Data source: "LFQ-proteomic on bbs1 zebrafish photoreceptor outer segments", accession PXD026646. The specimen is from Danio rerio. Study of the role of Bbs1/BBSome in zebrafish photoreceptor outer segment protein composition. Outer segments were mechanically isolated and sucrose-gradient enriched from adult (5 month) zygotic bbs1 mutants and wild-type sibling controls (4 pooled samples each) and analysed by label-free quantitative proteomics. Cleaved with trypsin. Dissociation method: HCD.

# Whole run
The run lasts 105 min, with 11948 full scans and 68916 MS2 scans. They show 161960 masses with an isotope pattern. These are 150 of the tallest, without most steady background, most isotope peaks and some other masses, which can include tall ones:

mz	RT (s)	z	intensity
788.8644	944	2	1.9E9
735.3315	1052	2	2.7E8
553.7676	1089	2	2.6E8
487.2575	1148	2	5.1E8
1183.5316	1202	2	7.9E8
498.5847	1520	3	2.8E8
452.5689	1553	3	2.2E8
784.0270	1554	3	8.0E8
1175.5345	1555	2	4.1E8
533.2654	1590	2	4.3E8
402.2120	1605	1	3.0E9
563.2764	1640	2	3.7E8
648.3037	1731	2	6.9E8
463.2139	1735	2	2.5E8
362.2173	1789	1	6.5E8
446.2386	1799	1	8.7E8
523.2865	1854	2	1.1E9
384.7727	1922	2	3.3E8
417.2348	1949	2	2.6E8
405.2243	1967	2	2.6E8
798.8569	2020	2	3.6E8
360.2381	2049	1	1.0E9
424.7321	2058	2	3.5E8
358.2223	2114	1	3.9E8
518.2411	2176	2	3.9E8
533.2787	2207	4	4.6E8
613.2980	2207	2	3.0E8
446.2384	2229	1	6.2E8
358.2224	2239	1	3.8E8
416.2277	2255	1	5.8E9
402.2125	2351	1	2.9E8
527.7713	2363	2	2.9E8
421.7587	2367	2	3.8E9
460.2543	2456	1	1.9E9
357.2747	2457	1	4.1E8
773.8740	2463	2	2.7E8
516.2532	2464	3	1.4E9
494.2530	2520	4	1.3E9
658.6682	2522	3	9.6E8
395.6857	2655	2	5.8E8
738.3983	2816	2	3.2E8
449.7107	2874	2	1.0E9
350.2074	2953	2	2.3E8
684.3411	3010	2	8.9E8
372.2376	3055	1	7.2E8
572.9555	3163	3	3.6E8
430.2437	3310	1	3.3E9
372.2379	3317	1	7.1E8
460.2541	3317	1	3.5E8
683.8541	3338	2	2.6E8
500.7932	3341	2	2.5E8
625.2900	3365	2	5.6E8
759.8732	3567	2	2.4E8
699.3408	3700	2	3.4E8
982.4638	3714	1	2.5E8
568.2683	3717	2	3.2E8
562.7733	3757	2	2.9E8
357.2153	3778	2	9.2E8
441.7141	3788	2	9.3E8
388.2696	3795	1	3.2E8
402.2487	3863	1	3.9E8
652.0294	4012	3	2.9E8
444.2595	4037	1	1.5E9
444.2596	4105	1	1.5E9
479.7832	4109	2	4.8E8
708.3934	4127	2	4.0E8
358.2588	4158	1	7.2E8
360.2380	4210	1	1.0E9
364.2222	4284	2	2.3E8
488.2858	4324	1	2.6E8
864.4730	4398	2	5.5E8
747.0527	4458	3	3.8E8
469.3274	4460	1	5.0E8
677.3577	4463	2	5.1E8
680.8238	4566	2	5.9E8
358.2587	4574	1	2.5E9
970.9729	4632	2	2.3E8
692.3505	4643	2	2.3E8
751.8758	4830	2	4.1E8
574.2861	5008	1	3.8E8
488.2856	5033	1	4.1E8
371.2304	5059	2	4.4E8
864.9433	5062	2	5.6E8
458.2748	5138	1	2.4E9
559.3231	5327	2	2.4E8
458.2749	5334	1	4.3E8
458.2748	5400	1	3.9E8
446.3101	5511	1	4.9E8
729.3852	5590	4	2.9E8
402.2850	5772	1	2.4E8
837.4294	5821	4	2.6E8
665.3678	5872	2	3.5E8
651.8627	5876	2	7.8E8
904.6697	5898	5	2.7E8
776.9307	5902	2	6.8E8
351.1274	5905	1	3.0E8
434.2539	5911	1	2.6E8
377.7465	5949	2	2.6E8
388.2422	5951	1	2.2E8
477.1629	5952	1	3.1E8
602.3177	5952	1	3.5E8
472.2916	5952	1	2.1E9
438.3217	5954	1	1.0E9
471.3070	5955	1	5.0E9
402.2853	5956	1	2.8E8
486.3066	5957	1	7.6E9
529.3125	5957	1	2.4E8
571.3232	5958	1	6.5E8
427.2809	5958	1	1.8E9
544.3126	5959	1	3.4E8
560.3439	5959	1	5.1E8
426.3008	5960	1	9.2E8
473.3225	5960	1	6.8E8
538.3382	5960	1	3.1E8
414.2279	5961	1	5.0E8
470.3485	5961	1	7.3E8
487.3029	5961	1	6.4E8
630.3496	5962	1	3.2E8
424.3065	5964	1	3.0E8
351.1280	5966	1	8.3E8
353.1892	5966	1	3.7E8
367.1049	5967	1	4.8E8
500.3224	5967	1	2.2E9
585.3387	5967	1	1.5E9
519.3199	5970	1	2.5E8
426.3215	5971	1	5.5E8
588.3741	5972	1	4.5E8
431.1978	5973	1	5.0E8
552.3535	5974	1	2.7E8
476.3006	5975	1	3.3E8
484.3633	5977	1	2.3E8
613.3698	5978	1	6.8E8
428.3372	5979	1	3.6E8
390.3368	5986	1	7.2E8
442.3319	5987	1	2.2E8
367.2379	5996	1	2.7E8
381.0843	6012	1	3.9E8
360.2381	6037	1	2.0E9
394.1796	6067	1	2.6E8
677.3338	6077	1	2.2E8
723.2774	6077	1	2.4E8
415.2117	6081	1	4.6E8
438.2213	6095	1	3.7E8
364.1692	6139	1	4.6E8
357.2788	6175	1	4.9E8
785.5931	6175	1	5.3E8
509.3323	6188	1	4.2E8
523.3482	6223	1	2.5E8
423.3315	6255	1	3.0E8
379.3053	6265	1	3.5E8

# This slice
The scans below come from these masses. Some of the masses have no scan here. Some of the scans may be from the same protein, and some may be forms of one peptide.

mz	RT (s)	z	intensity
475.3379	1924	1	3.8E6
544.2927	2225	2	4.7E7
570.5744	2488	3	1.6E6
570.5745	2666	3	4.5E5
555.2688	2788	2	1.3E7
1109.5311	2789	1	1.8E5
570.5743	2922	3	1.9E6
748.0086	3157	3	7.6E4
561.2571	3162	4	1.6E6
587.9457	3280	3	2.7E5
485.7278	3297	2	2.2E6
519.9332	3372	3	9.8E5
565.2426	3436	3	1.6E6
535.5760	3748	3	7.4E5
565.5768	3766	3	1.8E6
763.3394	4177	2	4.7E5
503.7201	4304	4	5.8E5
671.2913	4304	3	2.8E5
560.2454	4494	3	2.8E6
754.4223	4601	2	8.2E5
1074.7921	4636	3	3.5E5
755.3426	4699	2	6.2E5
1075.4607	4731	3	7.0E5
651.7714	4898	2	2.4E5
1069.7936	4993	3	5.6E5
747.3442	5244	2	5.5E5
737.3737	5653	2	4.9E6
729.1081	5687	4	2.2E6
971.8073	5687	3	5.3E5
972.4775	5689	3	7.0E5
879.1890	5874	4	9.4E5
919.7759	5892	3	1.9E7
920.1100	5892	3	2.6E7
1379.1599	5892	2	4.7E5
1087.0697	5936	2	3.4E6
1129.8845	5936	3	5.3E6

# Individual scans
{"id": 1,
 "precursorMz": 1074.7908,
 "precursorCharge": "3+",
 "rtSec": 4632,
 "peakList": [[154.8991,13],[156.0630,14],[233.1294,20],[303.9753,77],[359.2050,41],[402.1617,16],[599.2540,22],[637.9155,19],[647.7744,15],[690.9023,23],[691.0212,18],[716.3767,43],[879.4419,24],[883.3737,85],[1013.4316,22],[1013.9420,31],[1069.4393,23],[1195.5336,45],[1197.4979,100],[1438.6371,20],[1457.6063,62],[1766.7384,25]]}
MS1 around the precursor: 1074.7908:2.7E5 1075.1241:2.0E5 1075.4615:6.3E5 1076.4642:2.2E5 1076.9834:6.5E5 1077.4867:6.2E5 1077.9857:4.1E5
Interpretation: YNMRPEDYQPYPDDGWGSGDYPM[Oxidation]LPSR
Estimated confidence: good
From: NADH dehydrogenase [ubiquinone] 1 beta subcomplex subunit 8, mitochondrial (ndufb8, Q6P5L5)
Peak assignments:
b9	1197.4979
y16++	883.3737
b11	1457.6063
y11	1195.5336
y6	716.3767
y3	359.2050
y18++ 13C	1013.9420
b14-H2O	1766.7384
y7	879.4419
b8	1069.4393
y18++	1013.4316
b9++	599.2540
y13	1438.6371
b10++	647.7744

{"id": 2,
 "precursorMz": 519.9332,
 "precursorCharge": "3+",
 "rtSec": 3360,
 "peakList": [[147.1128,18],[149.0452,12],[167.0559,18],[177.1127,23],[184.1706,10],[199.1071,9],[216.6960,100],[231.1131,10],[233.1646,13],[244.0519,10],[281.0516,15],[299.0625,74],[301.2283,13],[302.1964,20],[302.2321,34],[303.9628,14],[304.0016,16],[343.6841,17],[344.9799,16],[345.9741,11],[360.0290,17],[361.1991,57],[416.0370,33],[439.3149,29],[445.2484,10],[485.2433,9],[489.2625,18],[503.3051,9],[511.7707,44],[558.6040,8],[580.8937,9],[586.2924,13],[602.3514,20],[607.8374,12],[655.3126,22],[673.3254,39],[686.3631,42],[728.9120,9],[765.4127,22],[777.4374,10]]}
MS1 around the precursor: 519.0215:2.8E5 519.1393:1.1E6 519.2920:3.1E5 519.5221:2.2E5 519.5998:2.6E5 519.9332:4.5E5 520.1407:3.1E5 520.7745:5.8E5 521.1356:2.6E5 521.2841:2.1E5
Interpretation: NRVDTSPTPLDWR at M+1
Estimated confidence: good
From: NADH dehydrogenase [ubiquinone] 1 beta subcomplex subunit 8, mitochondrial (ndufb8, Q6P5L5)
Peak assignments:
y2	361.1991
y5	686.3631
b6	673.3254
b6-H2O	655.3126
y5++	343.6841
b5	586.2924
b4	485.2433

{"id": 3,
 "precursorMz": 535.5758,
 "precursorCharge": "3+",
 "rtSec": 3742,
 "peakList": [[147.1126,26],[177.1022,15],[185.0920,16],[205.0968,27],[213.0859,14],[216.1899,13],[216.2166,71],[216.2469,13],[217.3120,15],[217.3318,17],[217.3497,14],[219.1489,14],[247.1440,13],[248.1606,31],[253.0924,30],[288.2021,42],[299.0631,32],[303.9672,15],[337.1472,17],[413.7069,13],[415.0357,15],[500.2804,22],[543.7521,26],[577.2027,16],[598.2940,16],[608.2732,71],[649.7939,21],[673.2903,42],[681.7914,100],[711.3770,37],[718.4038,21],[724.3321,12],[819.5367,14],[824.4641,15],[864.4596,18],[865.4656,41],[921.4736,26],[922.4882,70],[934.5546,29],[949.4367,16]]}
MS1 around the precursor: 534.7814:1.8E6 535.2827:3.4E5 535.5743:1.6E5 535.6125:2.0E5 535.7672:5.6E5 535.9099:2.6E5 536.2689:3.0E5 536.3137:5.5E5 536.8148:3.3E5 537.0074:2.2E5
Interpretation: DPYYQWDHPDLR
Estimated confidence: good
From: NADH dehydrogenase [ubiquinone] 1 beta subcomplex subunit 8, mitochondrial (ndufb8, Q6P5L5)
Peak assignments:
y2	288.2021
y4	500.2804
a2	185.0920
b2	213.0859
Apparently also in the isolation window: HDVVFLITK/2 at m/z 536.31, with y1 147.1126, y2 248.1606, b2 253.0924, b5 598.2940, y7 819.5367, b7 824.4641, y8 934.5546

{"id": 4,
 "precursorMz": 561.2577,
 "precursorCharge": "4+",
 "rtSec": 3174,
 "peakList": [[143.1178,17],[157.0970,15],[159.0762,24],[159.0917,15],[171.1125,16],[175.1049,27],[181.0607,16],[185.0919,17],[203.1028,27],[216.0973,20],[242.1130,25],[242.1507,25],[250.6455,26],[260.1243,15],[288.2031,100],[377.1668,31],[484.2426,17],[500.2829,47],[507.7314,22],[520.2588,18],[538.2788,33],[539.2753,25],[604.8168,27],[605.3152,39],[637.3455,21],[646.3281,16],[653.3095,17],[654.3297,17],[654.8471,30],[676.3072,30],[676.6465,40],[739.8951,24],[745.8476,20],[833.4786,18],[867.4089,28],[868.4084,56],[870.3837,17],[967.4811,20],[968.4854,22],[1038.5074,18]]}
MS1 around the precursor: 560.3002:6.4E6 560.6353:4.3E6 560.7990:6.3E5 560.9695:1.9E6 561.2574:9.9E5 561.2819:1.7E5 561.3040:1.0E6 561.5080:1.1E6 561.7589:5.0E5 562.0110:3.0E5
Interpretation: SQHERDPYYQWDHPDLR
Estimated confidence: good
From: NADH dehydrogenase [ubiquinone] 1 beta subcomplex subunit 8, mitochondrial (ndufb8, Q6P5L5)
Peak assignments:
y2	288.2031
y4	500.2829
y15+++ 13C	676.6465
b6++	377.1668
y15+++	676.3072
y4++	250.6455
y5	637.3455
b2	216.0973
immonium W	159.0917

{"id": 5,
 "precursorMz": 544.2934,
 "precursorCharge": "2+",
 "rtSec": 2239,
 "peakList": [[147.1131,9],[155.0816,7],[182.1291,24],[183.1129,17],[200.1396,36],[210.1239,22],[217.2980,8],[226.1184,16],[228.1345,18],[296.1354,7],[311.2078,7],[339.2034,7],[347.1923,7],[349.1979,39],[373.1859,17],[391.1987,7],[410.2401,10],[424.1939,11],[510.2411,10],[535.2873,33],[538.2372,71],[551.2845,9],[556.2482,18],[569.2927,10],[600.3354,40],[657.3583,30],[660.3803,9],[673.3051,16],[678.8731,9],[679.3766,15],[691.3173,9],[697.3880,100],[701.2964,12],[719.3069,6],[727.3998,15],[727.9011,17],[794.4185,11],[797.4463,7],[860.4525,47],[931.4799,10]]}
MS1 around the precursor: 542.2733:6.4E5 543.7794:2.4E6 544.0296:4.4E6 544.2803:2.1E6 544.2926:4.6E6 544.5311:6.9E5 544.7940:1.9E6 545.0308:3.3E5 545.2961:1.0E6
Interpretation: QVYPPLQDK
Estimated confidence: firm
From: S-arrestin (sagb, Q4V8R0)
Peak assignments:
y6	697.3880
y7	860.4525
y5	600.3354
y6++	349.1979
a2	200.1396
prec-H2O++	535.2873
b2-H2O	210.1239
b2	228.1345
b3-H2O	373.1859
y6-H2O	679.3766
int. PPLQD	551.2845
y1	147.1131
b3	391.1987
int. PLQ	339.2034

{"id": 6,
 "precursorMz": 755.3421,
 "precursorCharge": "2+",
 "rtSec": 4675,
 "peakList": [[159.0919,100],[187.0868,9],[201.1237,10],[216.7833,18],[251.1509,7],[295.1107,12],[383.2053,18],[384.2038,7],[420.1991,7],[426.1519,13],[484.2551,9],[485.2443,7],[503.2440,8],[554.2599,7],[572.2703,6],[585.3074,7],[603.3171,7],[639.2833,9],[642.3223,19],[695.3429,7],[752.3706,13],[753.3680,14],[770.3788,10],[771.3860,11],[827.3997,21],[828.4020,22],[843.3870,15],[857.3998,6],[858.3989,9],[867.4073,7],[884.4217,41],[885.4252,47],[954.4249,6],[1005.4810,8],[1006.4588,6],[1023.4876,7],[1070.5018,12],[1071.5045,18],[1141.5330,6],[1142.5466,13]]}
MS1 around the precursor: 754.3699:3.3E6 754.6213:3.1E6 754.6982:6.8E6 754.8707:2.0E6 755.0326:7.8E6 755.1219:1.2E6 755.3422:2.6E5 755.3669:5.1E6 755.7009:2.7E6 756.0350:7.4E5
Interpretation: M[Oxidation]FMIQPSSFYDK
Estimated confidence: good
Competing matches: MFM[Oxidation]IQPSSFYDK - speculative
Too few site-determining ions to place the modification firmly.
From: NADH dehydrogenase [ubiquinone] 1 beta subcomplex subunit 5, mitochondrial isoform X1 (ndufb5, A0AC58JSR1)
Peak assignments under the best match:
y7	843.3870
b3	426.1519
b2	295.1107
y4-H2O	554.2599
y4	572.2703
y8-NH3	954.4249

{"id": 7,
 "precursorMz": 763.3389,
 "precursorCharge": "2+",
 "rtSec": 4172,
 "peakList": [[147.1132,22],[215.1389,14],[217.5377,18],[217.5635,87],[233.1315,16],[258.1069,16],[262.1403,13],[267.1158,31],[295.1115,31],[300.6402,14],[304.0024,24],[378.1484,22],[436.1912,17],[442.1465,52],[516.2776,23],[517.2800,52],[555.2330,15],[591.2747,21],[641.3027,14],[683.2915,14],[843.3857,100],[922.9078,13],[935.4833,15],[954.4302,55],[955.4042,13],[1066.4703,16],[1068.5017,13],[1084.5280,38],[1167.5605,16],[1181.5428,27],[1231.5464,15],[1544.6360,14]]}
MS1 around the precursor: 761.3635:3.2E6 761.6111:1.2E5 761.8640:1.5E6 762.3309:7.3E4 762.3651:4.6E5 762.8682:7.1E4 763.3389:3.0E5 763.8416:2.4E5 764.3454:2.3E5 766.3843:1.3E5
Relative to scan 6, the neutral mass is about 15.99 Da heavier. The peaks in common include scan 6's b2 and y7. Moved by the same mass: that scan's b3 to 442.1465.
Interpretation: M[Oxidation]FM[Oxidation]IQPSSFYDK
Estimated confidence: firm
From: NADH dehydrogenase [ubiquinone] 1 beta subcomplex subunit 5, mitochondrial isoform X1 (ndufb5, A0AC58JSR1)
Peak assignments:
y7	843.3857
y8-NH3	954.4302
b3	442.1465
y9	1084.5280
a2	267.1158
b2	295.1115
b3-CH4SO	378.1484
y1	147.1132
b4	555.2330
y5-H2O	641.3027
b5	683.2915
y2	262.1403

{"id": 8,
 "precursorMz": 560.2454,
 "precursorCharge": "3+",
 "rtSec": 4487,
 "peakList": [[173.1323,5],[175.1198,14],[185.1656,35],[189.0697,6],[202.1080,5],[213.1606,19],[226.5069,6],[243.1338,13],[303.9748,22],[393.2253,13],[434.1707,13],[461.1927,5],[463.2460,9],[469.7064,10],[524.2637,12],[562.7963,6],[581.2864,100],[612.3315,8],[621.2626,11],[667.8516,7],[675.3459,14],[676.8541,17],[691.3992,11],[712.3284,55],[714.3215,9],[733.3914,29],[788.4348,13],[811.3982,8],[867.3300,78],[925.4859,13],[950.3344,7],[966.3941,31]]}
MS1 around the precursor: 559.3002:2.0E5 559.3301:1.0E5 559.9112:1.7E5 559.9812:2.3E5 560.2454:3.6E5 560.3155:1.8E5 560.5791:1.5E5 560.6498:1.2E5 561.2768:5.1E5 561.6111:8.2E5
Interpretation: YGREDMDVMGMAFR at M+1
Estimated confidence: firm
From: S-arrestin (sagb, Q4V8R0)
Peak assignments:
y5	581.2864
b7	867.3300
y6	712.3284
b8	966.3941
y1	175.1198
b7++	434.1707
y3	393.2253
y4	524.2637
b5	621.2626
y7	811.3982
int. MG	189.0697

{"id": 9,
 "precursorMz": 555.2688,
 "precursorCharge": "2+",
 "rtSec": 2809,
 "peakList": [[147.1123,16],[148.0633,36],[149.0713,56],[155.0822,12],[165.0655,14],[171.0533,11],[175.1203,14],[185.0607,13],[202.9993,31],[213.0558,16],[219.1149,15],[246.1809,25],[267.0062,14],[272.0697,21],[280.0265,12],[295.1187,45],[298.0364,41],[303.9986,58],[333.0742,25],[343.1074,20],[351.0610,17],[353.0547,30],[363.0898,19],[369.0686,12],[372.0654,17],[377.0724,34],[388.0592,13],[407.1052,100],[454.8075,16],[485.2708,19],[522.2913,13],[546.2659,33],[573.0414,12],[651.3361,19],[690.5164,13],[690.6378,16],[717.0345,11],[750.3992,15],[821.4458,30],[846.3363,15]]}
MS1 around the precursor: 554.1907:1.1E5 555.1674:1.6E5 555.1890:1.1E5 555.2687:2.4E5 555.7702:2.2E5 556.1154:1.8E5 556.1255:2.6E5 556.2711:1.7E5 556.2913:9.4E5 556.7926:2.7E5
Interpretation: QC[Carbamidomethyl]AVEFEVK
Estimated confidence: firm
From: S-arrestin (sagb, Q4V8R0)
Peak assignments:
prec-H2O++	546.2659
y7	821.4458
y2	246.1809
b2-NH3	272.0697
b3-NH3	343.1074
y5	651.3361
y1	147.1123
b7-H2O	846.3363
y6	750.3992
y4	522.2913

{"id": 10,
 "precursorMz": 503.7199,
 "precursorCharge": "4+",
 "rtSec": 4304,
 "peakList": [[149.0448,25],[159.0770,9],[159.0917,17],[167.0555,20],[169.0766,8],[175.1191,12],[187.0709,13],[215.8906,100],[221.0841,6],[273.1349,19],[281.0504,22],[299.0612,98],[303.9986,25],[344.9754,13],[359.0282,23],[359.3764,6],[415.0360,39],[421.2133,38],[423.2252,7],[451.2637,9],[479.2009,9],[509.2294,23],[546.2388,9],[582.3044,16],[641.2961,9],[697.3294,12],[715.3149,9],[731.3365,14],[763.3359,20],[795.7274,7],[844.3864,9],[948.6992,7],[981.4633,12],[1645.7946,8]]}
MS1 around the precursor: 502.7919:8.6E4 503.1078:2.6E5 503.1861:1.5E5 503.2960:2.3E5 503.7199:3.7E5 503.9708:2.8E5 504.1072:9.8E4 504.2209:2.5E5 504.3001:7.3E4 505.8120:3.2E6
Interpretation: NWGEPM[Oxidation]HYHFDMYIR
Estimated confidence: firm
From: NADH dehydrogenase [ubiquinone] 1 beta subcomplex subunit 8, mitochondrial (ndufb8, Q6P5L5)
Peak assignments:
y11+++	509.2294
y11++	763.3359
a2	273.1349
immonium W	159.0917
y4	582.3044
y11-CH4SO++	731.3365
y7	981.4633
y5	697.3294
y1	175.1191
y6	844.3864
y3	451.2637
y9++	641.2961

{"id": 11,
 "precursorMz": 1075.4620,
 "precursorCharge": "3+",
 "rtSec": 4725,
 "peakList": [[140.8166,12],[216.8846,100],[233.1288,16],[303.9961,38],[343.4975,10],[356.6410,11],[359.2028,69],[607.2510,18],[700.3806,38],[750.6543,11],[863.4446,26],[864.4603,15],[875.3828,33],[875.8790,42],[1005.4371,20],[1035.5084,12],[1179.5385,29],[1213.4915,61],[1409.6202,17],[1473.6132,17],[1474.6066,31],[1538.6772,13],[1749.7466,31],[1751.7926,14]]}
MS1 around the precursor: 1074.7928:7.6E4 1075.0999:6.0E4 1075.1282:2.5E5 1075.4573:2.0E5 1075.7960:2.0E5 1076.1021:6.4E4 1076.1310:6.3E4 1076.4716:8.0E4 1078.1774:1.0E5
Interpretation: YNM[Oxidation]RPEDYQPYPDDGWGSGDYPMLPSR at M+2
Estimated confidence: good
From: NADH dehydrogenase [ubiquinone] 1 beta subcomplex subunit 8, mitochondrial (ndufb8, Q6P5L5)
Peak assignments:
y3	359.2028
b9	1213.4915
y16++ 13C	875.8790
y6	700.3806
y16++	875.3828
y16	1749.7466
b11 13C	1474.6066
y11	1179.5385
y7	863.4446
y18++	1005.4371
b9++	607.2510
b11-CH4SO	1409.6202
b11	1473.6132

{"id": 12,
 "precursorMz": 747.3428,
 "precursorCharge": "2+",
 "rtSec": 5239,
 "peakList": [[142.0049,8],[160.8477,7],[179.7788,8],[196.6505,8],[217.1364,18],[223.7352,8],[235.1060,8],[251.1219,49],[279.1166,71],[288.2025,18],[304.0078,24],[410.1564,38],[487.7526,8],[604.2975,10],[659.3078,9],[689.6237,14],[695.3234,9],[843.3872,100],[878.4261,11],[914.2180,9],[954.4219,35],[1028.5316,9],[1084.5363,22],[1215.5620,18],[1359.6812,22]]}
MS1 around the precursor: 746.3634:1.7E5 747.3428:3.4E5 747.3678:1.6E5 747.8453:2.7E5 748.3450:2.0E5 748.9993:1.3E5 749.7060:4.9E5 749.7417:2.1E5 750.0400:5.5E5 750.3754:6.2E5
Against scan 6, the neutral mass is about 16.00 Da lighter. Recurring here: scan 6's y7. Moved by the same mass: that scan's b2 to 279.1166, b3 to 410.1564.
Interpretation: MFMIQPSSFYDK
Estimated confidence: good
From: NADH dehydrogenase [ubiquinone] 1 beta subcomplex subunit 5, mitochondrial isoform X1 (ndufb5, A0AC58JSR1)
Peak assignments:
y7	843.3872
b2	279.1166
a2	251.1219
b3	410.1564
y8-NH3	954.4219
y9	1084.5363
y10	1215.5620
y5	659.3078
int. SF	235.1060

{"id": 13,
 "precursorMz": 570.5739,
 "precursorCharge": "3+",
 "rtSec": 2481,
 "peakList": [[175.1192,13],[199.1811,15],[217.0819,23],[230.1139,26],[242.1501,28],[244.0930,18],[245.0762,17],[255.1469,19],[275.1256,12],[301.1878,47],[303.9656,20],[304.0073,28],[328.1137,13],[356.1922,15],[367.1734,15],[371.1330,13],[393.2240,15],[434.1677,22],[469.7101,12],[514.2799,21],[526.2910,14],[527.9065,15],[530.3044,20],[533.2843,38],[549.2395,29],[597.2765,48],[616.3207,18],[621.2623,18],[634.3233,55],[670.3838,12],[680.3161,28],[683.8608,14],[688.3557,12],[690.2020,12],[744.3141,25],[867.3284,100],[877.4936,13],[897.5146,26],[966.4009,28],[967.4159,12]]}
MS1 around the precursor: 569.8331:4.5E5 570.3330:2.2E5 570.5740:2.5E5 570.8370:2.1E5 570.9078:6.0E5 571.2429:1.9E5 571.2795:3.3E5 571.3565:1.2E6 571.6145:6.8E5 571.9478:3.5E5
Interpretation: YGREDMDVM[Oxidation]GM[Oxidation]AFR
Estimated confidence: good
From: S-arrestin (sagb, Q4V8R0)
Peak assignments:
b7	867.3284
y5	597.2765
y5-CH4SO	533.2843
prec-CH4SO+++	549.2395
b8	966.4009
y6-CH4SO	680.3161
y6	744.3141
b7++	434.1677
b5	621.2623
y3	393.2240
y1	175.1192

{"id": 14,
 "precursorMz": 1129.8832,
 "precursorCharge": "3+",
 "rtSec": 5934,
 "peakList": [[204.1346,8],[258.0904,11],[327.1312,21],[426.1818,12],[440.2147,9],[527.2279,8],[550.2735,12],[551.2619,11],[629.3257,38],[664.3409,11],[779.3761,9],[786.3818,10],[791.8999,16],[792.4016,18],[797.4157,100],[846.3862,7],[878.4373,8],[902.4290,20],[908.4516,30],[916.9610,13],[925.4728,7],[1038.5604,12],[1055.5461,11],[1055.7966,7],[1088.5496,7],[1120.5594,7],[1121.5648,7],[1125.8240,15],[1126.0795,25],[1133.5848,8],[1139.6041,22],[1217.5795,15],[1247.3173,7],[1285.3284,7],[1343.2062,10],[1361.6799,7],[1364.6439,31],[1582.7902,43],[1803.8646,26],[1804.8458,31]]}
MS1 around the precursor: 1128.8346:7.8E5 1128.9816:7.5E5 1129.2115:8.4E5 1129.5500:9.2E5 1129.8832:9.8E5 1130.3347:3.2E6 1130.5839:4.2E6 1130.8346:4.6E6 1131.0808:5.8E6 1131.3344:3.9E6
Interpretation: LGGNAHPFFFEFPDNLPC[Carbamidomethyl]SVTLQPAPNDVGK at M+2
Estimated confidence: good
From: S-arrestin (sagb, Q4V8R0)
Peak assignments:
y8	797.4157
y15	1582.7902
y6	629.3257
b12	1364.6439
y9-NH3	908.4516
b16	1803.8646
y11	1139.6041
int. PDN	327.1312
b16++	902.4290
y15++ 13C	792.4016
y15++	791.8999
b11	1217.5795
y10	1038.5604
b6	550.2735
int. PC[Carbamidomethyl]	258.0904
int. PDNL	440.2147
y2	204.1346
y9	925.4728

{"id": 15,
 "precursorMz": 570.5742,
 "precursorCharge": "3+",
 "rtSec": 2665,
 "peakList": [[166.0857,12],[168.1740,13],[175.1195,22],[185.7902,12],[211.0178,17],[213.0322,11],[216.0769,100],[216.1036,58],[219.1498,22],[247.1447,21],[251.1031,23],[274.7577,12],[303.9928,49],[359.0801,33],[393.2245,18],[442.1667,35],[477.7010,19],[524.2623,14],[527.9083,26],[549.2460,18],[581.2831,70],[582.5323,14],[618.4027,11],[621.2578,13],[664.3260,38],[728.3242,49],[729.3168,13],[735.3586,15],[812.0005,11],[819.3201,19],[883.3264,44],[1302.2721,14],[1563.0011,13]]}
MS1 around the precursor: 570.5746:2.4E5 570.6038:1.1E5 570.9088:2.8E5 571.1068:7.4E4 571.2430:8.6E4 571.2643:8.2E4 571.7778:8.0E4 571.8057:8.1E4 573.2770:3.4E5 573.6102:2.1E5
Same precursor as scan 13, but 3 min later. A modification may sit on another residue here, which would move the fragments between the two sites. Shared peaks include scan 13's b5, y1 and y3.
Interpretation: YGREDM[Oxidation]DVM[Oxidation]GMAFR
Estimated confidence: firm
From: S-arrestin (sagb, Q4V8R0)
Peak assignments:
y5	581.2831
y6	728.3242
b7	883.3264
y6-CH4SO	664.3260
b7++	442.1667
y1	175.1195
prec-CH4SO+++	549.2460
y3	393.2245
y4	524.2623
b5	621.2578

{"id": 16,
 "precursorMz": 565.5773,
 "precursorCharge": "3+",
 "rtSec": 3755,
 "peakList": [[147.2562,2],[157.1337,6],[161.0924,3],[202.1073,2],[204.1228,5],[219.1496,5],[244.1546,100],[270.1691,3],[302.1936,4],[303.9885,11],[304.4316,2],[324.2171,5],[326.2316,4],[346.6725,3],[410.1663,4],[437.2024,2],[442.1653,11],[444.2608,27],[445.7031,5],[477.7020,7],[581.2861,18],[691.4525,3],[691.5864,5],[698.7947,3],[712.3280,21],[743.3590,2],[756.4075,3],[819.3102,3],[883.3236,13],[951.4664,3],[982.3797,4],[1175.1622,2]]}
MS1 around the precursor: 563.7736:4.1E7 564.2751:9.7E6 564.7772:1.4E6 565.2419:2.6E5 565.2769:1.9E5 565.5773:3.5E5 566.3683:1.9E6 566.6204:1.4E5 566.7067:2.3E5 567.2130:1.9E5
Interpretation: YGREDM[Oxidation]DVMGMAFR at M+1
Estimated confidence: tentative
From: S-arrestin (sagb, Q4V8R0), if the peptide is right
Peak assignments:
y6	712.3280
y5	581.2861
b7	883.3236
b7++	442.1653

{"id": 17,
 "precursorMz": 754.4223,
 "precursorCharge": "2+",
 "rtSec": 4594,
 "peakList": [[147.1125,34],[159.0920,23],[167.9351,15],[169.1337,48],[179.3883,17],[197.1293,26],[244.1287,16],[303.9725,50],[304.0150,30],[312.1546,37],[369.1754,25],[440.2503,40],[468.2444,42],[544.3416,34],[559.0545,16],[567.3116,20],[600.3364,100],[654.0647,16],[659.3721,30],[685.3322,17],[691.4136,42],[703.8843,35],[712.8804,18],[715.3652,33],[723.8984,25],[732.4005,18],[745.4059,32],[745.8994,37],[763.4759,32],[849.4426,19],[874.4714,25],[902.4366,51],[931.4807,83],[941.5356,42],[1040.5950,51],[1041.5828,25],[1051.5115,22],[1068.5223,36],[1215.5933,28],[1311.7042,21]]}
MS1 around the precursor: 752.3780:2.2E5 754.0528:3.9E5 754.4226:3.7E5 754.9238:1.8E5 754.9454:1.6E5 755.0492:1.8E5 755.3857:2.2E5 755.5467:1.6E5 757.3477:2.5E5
Interpretation: PVDGVVLIDPEQVK
Estimated confidence: firm
From: S-arrestin (sagb, Q4V8R0)
Peak assignments:
y5	600.3364
y9	1040.5950
a2	169.1337
y8	941.5356
b5	468.2444
a5	440.2503
b3	312.1546
prec-NH3++	745.8994
y1	147.1125
y6	715.3652
b2	197.1293
b4	369.1754
y12	1311.7042
b6	567.3116

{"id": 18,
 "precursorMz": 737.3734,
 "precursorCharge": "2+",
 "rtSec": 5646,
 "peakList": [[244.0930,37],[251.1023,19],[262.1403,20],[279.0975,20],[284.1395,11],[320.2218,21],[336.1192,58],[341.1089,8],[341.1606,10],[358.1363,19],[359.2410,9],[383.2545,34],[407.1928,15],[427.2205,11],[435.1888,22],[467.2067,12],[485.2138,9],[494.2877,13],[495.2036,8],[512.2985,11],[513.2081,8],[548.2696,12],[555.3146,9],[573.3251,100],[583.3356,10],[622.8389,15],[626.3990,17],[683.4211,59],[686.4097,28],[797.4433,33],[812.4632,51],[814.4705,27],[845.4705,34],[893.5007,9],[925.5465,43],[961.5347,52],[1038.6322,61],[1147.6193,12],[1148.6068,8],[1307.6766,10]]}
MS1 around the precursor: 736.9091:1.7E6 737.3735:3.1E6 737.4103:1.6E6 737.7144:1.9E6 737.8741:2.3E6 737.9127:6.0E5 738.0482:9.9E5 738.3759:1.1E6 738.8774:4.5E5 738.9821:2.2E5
Interpretation: GDGPWFQIPTIDK
Estimated confidence: firm
From: NADH dehydrogenase [ubiquinone] 1 beta subcomplex subunit 5, mitochondrial isoform X1 (ndufb5, A0AC58JSR1)
Peak assignments:
y5	573.3251
y8	961.5347
y7-NH3	797.4433
y6	686.4097
y7	814.4705
y2	262.1403
y10++	622.8389
y9	1147.6193
int. PTID	427.2205
int. GPW	341.1606
y5-H2O	555.3146
a5	485.2138
b5-H2O	495.2036
b5	513.2081
Apparently also in the isolation window: DYGVLLEGPGIALR/2 at m/z 736.91, with b2 279.0975, b3 336.1192, y3 359.2410, b4 435.1888, b5 548.2696, y6 626.3990, y7 683.4211, y8 812.4632, y9 925.5465, y10 1038.6322

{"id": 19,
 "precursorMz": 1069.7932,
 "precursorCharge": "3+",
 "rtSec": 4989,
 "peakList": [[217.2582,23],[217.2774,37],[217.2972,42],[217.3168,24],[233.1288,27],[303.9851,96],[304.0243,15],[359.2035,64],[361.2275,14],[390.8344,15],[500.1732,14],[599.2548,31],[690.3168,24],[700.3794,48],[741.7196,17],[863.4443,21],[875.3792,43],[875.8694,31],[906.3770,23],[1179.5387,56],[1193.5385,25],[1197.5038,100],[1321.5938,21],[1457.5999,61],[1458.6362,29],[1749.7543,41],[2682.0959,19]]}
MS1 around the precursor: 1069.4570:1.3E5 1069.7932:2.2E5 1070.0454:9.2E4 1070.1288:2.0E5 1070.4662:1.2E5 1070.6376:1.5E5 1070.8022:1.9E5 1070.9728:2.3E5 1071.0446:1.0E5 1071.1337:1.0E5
Interpretation: YNMRPEDYQPYPDDGWGSGDYPMLPSR at M+1
Estimated confidence: good
From: NADH dehydrogenase [ubiquinone] 1 beta subcomplex subunit 8, mitochondrial (ndufb8, Q6P5L5)
Peak assignments:
b9	1197.5038
y3	359.2035
y11	1179.5387
y6	700.3794
y16++	875.3792
y16	1749.7543
b9++	599.2548
b7	906.3770
y7	863.4443

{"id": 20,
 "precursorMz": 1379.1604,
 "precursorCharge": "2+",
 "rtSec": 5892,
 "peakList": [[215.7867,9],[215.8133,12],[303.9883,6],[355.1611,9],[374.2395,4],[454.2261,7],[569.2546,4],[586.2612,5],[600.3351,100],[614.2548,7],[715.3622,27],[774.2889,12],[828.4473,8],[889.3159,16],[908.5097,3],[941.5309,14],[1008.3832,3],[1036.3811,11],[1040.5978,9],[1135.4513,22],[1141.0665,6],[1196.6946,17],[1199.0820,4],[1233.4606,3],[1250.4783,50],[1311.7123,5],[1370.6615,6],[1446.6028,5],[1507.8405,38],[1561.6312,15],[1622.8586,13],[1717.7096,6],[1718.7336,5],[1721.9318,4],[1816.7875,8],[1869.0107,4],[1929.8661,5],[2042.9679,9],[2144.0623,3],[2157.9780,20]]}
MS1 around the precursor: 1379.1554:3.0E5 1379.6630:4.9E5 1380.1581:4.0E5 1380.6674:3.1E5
Against scan 17, the neutral mass is about 1249.48 Da heavier. The peaks in common include scan 17's y5, y6, y8, y9 and y12. Moved by the same mass: that scan's b2 to 1446.6028 (b12 here), b3 to 1561.6312 (b13 here), b5 to 1717.7096 (b15 here), b6 to 1816.7875 (b16 here).
Interpretation: DFVDHC[Carbamidomethyl]DFVDPVDGVVLIDPEQVK
Estimated confidence: firm
From: S-arrestin (sagb, Q4V8R0)
Peak assignments:
y5	600.3351
b10	1250.4783
y14	1507.8405
y6	715.3622
b9	1135.4513
b19	2157.9780
y11	1196.6946
b7	889.3159
b13	1561.6312
y8	941.5309
y15	1622.8586
b6	774.2889
b8	1036.3811
b18	2042.9679
y9	1040.5978
int. PEQ	355.1611
y7	828.4473
b16	1816.7875
b5	614.2548
int. PEQV	454.2261
b15	1717.7096
y20++	1141.0665
y12	1311.7123
b17	1929.8661
b12	1446.6028
a5	586.2612
y3	374.2395
y16	1721.9318
y17	1869.0107
y19	2144.0623
a8	1008.3832

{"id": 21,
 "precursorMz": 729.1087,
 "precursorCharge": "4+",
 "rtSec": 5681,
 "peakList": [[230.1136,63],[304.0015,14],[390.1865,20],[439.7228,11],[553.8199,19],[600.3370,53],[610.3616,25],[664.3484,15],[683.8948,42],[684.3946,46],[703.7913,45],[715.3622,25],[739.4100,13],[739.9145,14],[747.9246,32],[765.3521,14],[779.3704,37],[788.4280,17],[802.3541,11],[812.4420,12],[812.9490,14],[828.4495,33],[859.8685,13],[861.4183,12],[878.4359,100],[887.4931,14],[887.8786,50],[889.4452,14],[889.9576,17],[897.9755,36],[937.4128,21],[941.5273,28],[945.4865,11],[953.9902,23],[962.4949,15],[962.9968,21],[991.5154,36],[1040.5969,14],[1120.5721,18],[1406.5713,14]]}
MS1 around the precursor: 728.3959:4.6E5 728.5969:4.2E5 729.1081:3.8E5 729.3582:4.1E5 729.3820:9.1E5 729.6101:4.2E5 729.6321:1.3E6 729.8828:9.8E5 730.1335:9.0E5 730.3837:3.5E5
Against scan 20, the neutral mass is about 156.10 Da heavier. The peaks in common include that scan's y5, y6, y7, y8 and y9. Shifted by that mass: that scan's b10 to 1406.5713 (b11 here).
Interpretation: RDFVDHC[Carbamidomethyl]DFVDPVDGVVLIDPEQVK
Estimated confidence: good
From: S-arrestin (sagb, Q4V8R0)
Peak assignments:
y5	600.3370
b15++	887.8786
b11++	703.7913
y7	828.4495
y8	941.5273
y6	715.3622
b16++	937.4128
b11	1406.5713
y9	1040.5969

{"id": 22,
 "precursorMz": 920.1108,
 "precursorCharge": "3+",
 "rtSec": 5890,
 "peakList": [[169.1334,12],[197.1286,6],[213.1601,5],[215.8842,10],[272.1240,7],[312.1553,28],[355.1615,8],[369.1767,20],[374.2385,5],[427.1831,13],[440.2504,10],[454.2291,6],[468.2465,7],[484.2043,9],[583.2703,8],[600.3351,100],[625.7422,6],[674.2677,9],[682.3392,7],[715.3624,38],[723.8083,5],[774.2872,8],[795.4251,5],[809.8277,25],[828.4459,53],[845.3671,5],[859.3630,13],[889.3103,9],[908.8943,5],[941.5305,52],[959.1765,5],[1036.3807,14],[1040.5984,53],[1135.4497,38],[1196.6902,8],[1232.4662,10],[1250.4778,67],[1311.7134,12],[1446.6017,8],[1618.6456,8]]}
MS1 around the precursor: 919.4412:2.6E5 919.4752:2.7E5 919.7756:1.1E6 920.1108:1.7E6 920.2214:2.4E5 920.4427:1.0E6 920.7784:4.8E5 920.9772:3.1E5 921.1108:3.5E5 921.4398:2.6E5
Interpretation: DFVDHC[Carbamidomethyl]DFVDPVDGVVLIDPEQVK at M+1
Estimated confidence: firm
From: S-arrestin (sagb, Q4V8R0)
Peak assignments:
y5	600.3351
b10	1250.4778
y9	1040.5984
y7	828.4459
y8	941.5305
y6	715.3624
b9	1135.4497
int. VDP	312.1553
b14++	809.8277
int. PVDG	369.1767
b8	1036.3807
b15++	859.3630
int. DPVD	427.1831
int. PV-CO	169.1334
y12	1311.7134
b10-H2O	1232.4662
b7	889.3103
b11++	674.2677
b6	774.2872
b14	1618.6456
int. PEQ	355.1615
y11	1196.6902
b12	1446.6017
int. PVDGV	468.2465
int. VDG	272.1240
int. PV	197.1286
int. PEQV	454.2291
b10++	625.7422
y3	374.2385
b12++	723.8083
b16++	908.8943
int. VL	213.1601

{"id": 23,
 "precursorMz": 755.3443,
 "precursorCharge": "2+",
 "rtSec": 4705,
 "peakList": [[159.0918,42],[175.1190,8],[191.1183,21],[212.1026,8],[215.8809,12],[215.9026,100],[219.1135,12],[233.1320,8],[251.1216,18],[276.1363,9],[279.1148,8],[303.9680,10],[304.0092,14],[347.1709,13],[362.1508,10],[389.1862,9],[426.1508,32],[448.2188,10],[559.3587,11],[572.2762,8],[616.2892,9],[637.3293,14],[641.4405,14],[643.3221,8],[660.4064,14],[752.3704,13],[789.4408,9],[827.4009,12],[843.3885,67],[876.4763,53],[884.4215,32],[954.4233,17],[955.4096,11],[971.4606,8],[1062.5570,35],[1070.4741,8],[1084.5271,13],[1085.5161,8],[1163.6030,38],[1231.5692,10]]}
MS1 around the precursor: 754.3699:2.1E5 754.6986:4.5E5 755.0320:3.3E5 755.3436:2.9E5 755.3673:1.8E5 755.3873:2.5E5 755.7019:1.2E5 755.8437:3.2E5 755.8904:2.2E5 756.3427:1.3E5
Same precursor as scan 6. A modification may sit on another residue here, which would move the fragments between the two sites. Recurring here: scan 6's b3, y4 and y7.
Interpretation: MFM[Oxidation]IQPSSFYDK
Estimated confidence: good
From: NADH dehydrogenase [ubiquinone] 1 beta subcomplex subunit 5, mitochondrial isoform X1 (ndufb5, A0AC58JSR1)
Peak assignments:
y7	843.3885
b3	426.1508
a2	251.1216
y8-NH3	954.4233
y9	1084.5271
b3-CH4SO	362.1508
y10	1231.5692
y10++	616.2892
int. M[Oxidation]IQ	389.1862
y8	971.4606
b2	279.1148
y4	572.2762

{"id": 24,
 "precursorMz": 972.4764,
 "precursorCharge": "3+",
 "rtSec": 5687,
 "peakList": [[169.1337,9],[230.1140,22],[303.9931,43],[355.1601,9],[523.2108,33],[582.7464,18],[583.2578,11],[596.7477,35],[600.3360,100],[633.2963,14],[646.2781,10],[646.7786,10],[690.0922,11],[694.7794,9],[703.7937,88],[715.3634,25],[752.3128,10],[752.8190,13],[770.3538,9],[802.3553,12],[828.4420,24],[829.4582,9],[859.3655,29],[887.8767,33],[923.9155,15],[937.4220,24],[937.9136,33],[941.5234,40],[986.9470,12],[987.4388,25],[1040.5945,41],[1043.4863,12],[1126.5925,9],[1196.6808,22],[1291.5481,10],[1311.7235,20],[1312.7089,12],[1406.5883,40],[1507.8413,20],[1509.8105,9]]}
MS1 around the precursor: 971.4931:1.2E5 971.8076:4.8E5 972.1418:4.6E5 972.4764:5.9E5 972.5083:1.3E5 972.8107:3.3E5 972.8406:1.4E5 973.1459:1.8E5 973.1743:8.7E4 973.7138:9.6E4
Interpretation: RDFVDHC[Carbamidomethyl]DFVDPVDGVVLIDPEQVK at M+2
Estimated confidence: firm
From: S-arrestin (sagb, Q4V8R0)
Peak assignments:
y5	600.3360
b11++	703.7937
y9	1040.5945
b11	1406.5883
y8	941.5234
b9++	596.7477
b8++	523.2108
b15++	887.8767
b14++	859.3655
y6	715.3634
b16++	937.4220
y7	828.4420
y11	1196.6808
y14	1507.8413
y12	1311.7235
b5	633.2963
b12++ 13C	752.8190
b17++	986.9470
b18++	1043.4863
b12++	752.3128
b10++ 13C	646.7786
b10++	646.2781
b10	1291.5481
b6	770.3538
int. PEQ	355.1601
b11-H2O++	694.7794

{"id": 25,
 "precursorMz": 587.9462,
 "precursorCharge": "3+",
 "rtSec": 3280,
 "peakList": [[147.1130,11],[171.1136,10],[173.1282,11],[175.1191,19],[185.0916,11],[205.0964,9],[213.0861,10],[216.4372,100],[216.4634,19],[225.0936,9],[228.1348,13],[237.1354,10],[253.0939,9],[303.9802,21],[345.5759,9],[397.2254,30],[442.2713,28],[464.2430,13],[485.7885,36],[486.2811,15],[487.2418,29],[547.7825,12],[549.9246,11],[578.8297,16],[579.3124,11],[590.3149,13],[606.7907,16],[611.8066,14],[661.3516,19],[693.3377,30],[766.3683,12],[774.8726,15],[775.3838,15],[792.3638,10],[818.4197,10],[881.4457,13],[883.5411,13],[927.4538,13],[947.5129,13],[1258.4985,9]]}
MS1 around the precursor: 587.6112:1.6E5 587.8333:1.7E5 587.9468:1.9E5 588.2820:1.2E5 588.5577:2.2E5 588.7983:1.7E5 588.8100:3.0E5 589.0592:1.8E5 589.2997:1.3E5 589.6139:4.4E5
Interpretation: DPYYQWDHPDLRR at M+1
Estimated confidence: firm
From: NADH dehydrogenase [ubiquinone] 1 beta subcomplex subunit 8, mitochondrial (ndufb8, Q6P5L5)
Peak assignments:
y10++	693.3377
y6++	397.2254
y1	175.1191
y11++	774.8726
y9++	611.8066
y8++	547.7825
y11-NH3++	766.3683
a2	185.0916
b2	213.0861

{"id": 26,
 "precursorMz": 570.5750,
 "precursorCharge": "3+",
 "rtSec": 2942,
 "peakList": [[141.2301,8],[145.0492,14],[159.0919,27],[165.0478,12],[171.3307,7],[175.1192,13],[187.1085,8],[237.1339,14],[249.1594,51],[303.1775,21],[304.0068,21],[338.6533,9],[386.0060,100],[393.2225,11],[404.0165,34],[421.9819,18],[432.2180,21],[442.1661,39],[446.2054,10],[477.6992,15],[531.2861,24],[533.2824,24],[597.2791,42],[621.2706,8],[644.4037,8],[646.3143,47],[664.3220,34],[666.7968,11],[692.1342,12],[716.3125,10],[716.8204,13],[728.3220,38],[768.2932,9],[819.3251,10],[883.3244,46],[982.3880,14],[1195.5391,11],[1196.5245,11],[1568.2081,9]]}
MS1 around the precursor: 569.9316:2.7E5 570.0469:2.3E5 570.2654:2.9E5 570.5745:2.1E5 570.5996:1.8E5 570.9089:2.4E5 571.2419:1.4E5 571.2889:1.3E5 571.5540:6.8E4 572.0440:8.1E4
Same precursor as scan 15, but 5 min later. A modification may sit on another residue here, which would move the fragments between the two sites. The peaks in common include scan 15's b5, b7, b7++, y1, y3 and y6.
Interpretation: YGREDM[Oxidation]DVMGM[Oxidation]AFR
Estimated confidence: firm
From: S-arrestin (sagb, Q4V8R0)
Peak assignments:
b7	883.3244
y5	597.2791
b7++	442.1661
y6	728.3220
y6-CH4SO	664.3220
y5-CH4SO	533.2824
b8	982.3880
y1	175.1192
y3	393.2225
b7-CH4SO	819.3251
b6	768.2932
b5	621.2706

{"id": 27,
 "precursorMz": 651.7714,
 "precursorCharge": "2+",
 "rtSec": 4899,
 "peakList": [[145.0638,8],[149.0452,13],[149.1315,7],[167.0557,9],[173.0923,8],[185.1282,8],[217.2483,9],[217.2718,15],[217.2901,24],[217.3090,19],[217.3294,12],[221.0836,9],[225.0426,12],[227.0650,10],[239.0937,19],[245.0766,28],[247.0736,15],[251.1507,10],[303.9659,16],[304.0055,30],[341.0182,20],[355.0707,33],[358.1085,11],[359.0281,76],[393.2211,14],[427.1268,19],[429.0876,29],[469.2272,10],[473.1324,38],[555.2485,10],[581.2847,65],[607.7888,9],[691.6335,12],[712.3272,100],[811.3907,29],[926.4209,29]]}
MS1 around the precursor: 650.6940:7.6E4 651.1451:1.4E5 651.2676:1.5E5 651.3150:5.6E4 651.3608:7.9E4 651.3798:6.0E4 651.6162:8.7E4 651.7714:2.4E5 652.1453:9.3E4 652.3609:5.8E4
Interpretation: EDMDVMGMAFR at M+1
Estimated confidence: firm
From: S-arrestin (sagb, Q4V8R0)
Peak assignments:
y6	712.3272
y5	581.2847
b4-H2O	473.1324
y7	811.3907
y8	926.4209
b2	245.0766
int. DM	247.0736
y3	393.2211
b3-H2O	358.1085
b2-H2O	227.0650

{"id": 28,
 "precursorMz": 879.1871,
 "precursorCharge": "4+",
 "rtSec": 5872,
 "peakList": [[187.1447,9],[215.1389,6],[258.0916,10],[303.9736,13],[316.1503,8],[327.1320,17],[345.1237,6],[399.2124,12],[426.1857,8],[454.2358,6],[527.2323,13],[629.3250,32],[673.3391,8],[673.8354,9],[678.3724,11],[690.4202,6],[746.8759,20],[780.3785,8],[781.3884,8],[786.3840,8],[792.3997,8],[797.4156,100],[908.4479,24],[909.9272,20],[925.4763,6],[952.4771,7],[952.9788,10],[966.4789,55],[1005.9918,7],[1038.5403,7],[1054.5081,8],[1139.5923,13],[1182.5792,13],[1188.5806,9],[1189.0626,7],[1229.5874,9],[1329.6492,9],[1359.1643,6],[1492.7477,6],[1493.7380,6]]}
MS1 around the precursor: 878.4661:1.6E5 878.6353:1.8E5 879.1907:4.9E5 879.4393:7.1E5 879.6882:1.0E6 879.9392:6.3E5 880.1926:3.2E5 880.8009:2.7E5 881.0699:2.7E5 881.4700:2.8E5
Interpretation: KLGGNAHPFFFEFPDNLPC[Carbamidomethyl]SVTLQPAPNDVGK
Estimated confidence: good
From: S-arrestin (sagb, Q4V8R0)
Peak assignments:
y8	797.4156
b17++	966.4789
y6	629.3250
y9-NH3	908.4479
b16++	909.9272
b13++	746.8759
int. PDN	327.1320
y11	1139.5923
y8++	399.2124
b7	678.3724
int. PC[Carbamidomethyl]	258.0916
int. TL-CO	187.1447
b12++ 13C	673.8354
b22-H2O++	1229.5874
b12++	673.3391
b14-H2O++	786.3840
b18-H2O++	1005.9918
y9-H2O++	454.2358
y9	925.4763
b13	1492.7477
b24++	1359.1643
int. PC[Carbamidomethyl]S	345.1237
int. TL	215.1389

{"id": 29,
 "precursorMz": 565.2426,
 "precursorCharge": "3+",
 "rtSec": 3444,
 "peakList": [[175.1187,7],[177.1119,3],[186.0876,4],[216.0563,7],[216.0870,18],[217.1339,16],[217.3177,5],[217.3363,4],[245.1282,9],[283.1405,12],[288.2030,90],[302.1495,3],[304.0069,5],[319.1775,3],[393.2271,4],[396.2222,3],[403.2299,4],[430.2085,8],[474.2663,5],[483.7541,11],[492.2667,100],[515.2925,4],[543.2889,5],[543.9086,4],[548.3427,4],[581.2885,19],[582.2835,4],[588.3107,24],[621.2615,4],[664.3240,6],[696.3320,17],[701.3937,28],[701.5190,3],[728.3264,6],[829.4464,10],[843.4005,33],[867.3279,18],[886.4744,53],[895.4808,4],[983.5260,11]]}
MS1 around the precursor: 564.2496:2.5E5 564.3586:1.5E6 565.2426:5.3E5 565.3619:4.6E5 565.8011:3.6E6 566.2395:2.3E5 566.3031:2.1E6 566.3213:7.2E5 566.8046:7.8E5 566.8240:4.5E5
Against scan 13, the neutral mass is about 15.99 Da lighter. Shared peaks include scan 13's b5, b7, y1 and y3. Shifted by that mass: that scan's y5 to 581.2885, y6 to 728.3264.
Interpretation: YGREDMDVM[Oxidation]GMAFR
Estimated confidence: good
From: S-arrestin (sagb, Q4V8R0)
Peak assignments:
y5	581.2885
b7	867.3279
y1	175.1187
y6	728.3264
y6-CH4SO	664.3240
b5	621.2615
prec-CH4SO+++	543.9086
y3	393.2271
Apparently also in the isolation window: FPGQLNADLR/2 at m/z 565.80, with b2 245.1282, y2 288.2030, b3 302.1495, y3 403.2299, b4 430.2085, y4 474.2663, b5 543.2889, y5 588.3107, y6 701.3937, b8 843.4005, y8 886.4744, y9 983.5260

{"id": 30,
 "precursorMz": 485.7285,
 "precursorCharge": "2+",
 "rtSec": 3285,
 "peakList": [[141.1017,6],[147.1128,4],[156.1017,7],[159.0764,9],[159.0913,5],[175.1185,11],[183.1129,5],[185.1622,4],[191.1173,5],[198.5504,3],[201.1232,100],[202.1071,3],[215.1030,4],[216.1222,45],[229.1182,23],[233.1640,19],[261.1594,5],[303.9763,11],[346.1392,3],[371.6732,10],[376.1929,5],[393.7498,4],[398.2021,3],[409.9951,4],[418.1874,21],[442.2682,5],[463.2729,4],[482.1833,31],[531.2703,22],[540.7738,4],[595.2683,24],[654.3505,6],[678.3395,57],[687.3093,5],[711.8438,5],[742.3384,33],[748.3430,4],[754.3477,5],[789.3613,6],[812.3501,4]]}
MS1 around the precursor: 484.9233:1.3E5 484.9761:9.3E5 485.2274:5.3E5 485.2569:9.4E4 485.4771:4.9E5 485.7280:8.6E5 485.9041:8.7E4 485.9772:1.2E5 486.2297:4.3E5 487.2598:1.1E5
Interpretation: DIFLC[Carbamidomethyl]M[Oxidation]R
Estimated confidence: fair
From: S-arrestin (sagb, Q4V8R0), if the peptide is right
Peak assignments:
a2	201.1232
y5-CH4SO	678.3395
y5	742.3384
y3	482.1833
y4	595.2683
b2	229.1182
y4-CH4SO	531.2703
y3-CH4SO	418.1874
int. IF-CO	233.1640
y1	175.1185
y5++	371.6732
int. IF	261.1594

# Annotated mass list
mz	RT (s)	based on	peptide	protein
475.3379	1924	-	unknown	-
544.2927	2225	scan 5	QVYPPLQDK	sagb
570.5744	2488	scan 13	YGREDMDVM[Oxidation]GM[Oxidation]AFR	sagb
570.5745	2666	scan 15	YGREDM[Oxidation]DVM[Oxidation]GMAFR	sagb
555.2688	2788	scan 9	QC[Carbamidomethyl]AVEFEVK	sagb
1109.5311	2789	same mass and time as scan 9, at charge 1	QC[Carbamidomethyl]AVEFEVK	sagb
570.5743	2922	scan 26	YGREDM[Oxidation]DVMGM[Oxidation]AFR	sagb
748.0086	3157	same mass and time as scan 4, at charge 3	SQHERDPYYQWDHPDLR	ndufb8
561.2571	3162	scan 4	SQHERDPYYQWDHPDLR	ndufb8
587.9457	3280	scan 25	DPYYQWDHPDLRR at M+1	ndufb8
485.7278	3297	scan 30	DIFLC[Carbamidomethyl]M[Oxidation]R (uncertain)	sagb, if the peptide is right
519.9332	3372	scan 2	NRVDTSPTPLDWR at M+1	ndufb8
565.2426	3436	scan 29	YGREDMDVM[Oxidation]GMAFR	sagb
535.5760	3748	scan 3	DPYYQWDHPDLR	ndufb8
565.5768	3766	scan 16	YGREDM[Oxidation]DVMGMAFR at M+1 (uncertain)	sagb, if the peptide is right
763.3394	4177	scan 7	M[Oxidation]FM[Oxidation]IQPSSFYDK	ndufb5
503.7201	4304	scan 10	NWGEPM[Oxidation]HYHFDMYIR	ndufb8
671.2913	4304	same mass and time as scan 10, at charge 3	NWGEPM[Oxidation]HYHFDMYIR	ndufb8
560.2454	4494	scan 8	YGREDMDVMGMAFR at M+1	sagb
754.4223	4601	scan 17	PVDGVVLIDPEQVK	sagb
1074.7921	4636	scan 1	YNMRPEDYQPYPDDGWGSGDYPM[Oxidation]LPSR	ndufb8
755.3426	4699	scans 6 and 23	MFM[Oxidation]IQPSSFYDK	ndufb5
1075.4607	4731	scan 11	YNM[Oxidation]RPEDYQPYPDDGWGSGDYPMLPSR at M+2	ndufb8
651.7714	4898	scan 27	EDMDVMGMAFR at M+1	sagb
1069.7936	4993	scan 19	YNMRPEDYQPYPDDGWGSGDYPMLPSR at M+1	ndufb8
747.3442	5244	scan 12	MFMIQPSSFYDK	ndufb5
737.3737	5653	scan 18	GDGPWFQIPTIDK	ndufb5
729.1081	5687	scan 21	RDFVDHC[Carbamidomethyl]DFVDPVDGVVLIDPEQVK	sagb
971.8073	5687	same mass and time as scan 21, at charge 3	RDFVDHC[Carbamidomethyl]DFVDPVDGVVLIDPEQVK	sagb
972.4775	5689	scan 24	RDFVDHC[Carbamidomethyl]DFVDPVDGVVLIDPEQVK at M+2	sagb
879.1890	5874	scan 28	KLGGNAHPFFFEFPDNLPC[Carbamidomethyl]SVTLQPAPNDVGK	sagb
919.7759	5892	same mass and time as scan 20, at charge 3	DFVDHC[Carbamidomethyl]DFVDPVDGVVLIDPEQVK	sagb
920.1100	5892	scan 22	DFVDHC[Carbamidomethyl]DFVDPVDGVVLIDPEQVK at M+1	sagb
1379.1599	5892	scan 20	DFVDHC[Carbamidomethyl]DFVDPVDGVVLIDPEQVK	sagb
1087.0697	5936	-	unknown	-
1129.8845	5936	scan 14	LGGNAHPFFFEFPDNLPC[Carbamidomethyl]SVTLQPAPNDVGK at M+2	sagb

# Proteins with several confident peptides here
- Scans 1, 2, 3, 4, 10, 11, 19 and 25: 6 peptides of NADH dehydrogenase [ubiquinone] 1 beta subcomplex subunit 8, mitochondrial (ndufb8, Q6P5L5). These scans cover residues 57-129 of its 188 residues.
- Scans 5, 8, 9, 13, 14, 15, 17, 20, 21, 22, 24, 26, 27, 28 and 29: 9 peptides of S-arrestin (sagb, Q4V8R0). These scans cover residues 24-48, 62-75, 84-92 and 107-147 of its 176 residues. Scans 16 and 30 may belong here too.
- Scans 6, 7, 12, 18 and 23: 2 peptides of NADH dehydrogenase [ubiquinone] 1 beta subcomplex subunit 5, mitochondrial isoform X1 (ndufb5, A0AC58JSR1). These scans cover residues 104-115 and 214-226 of its 239 residues.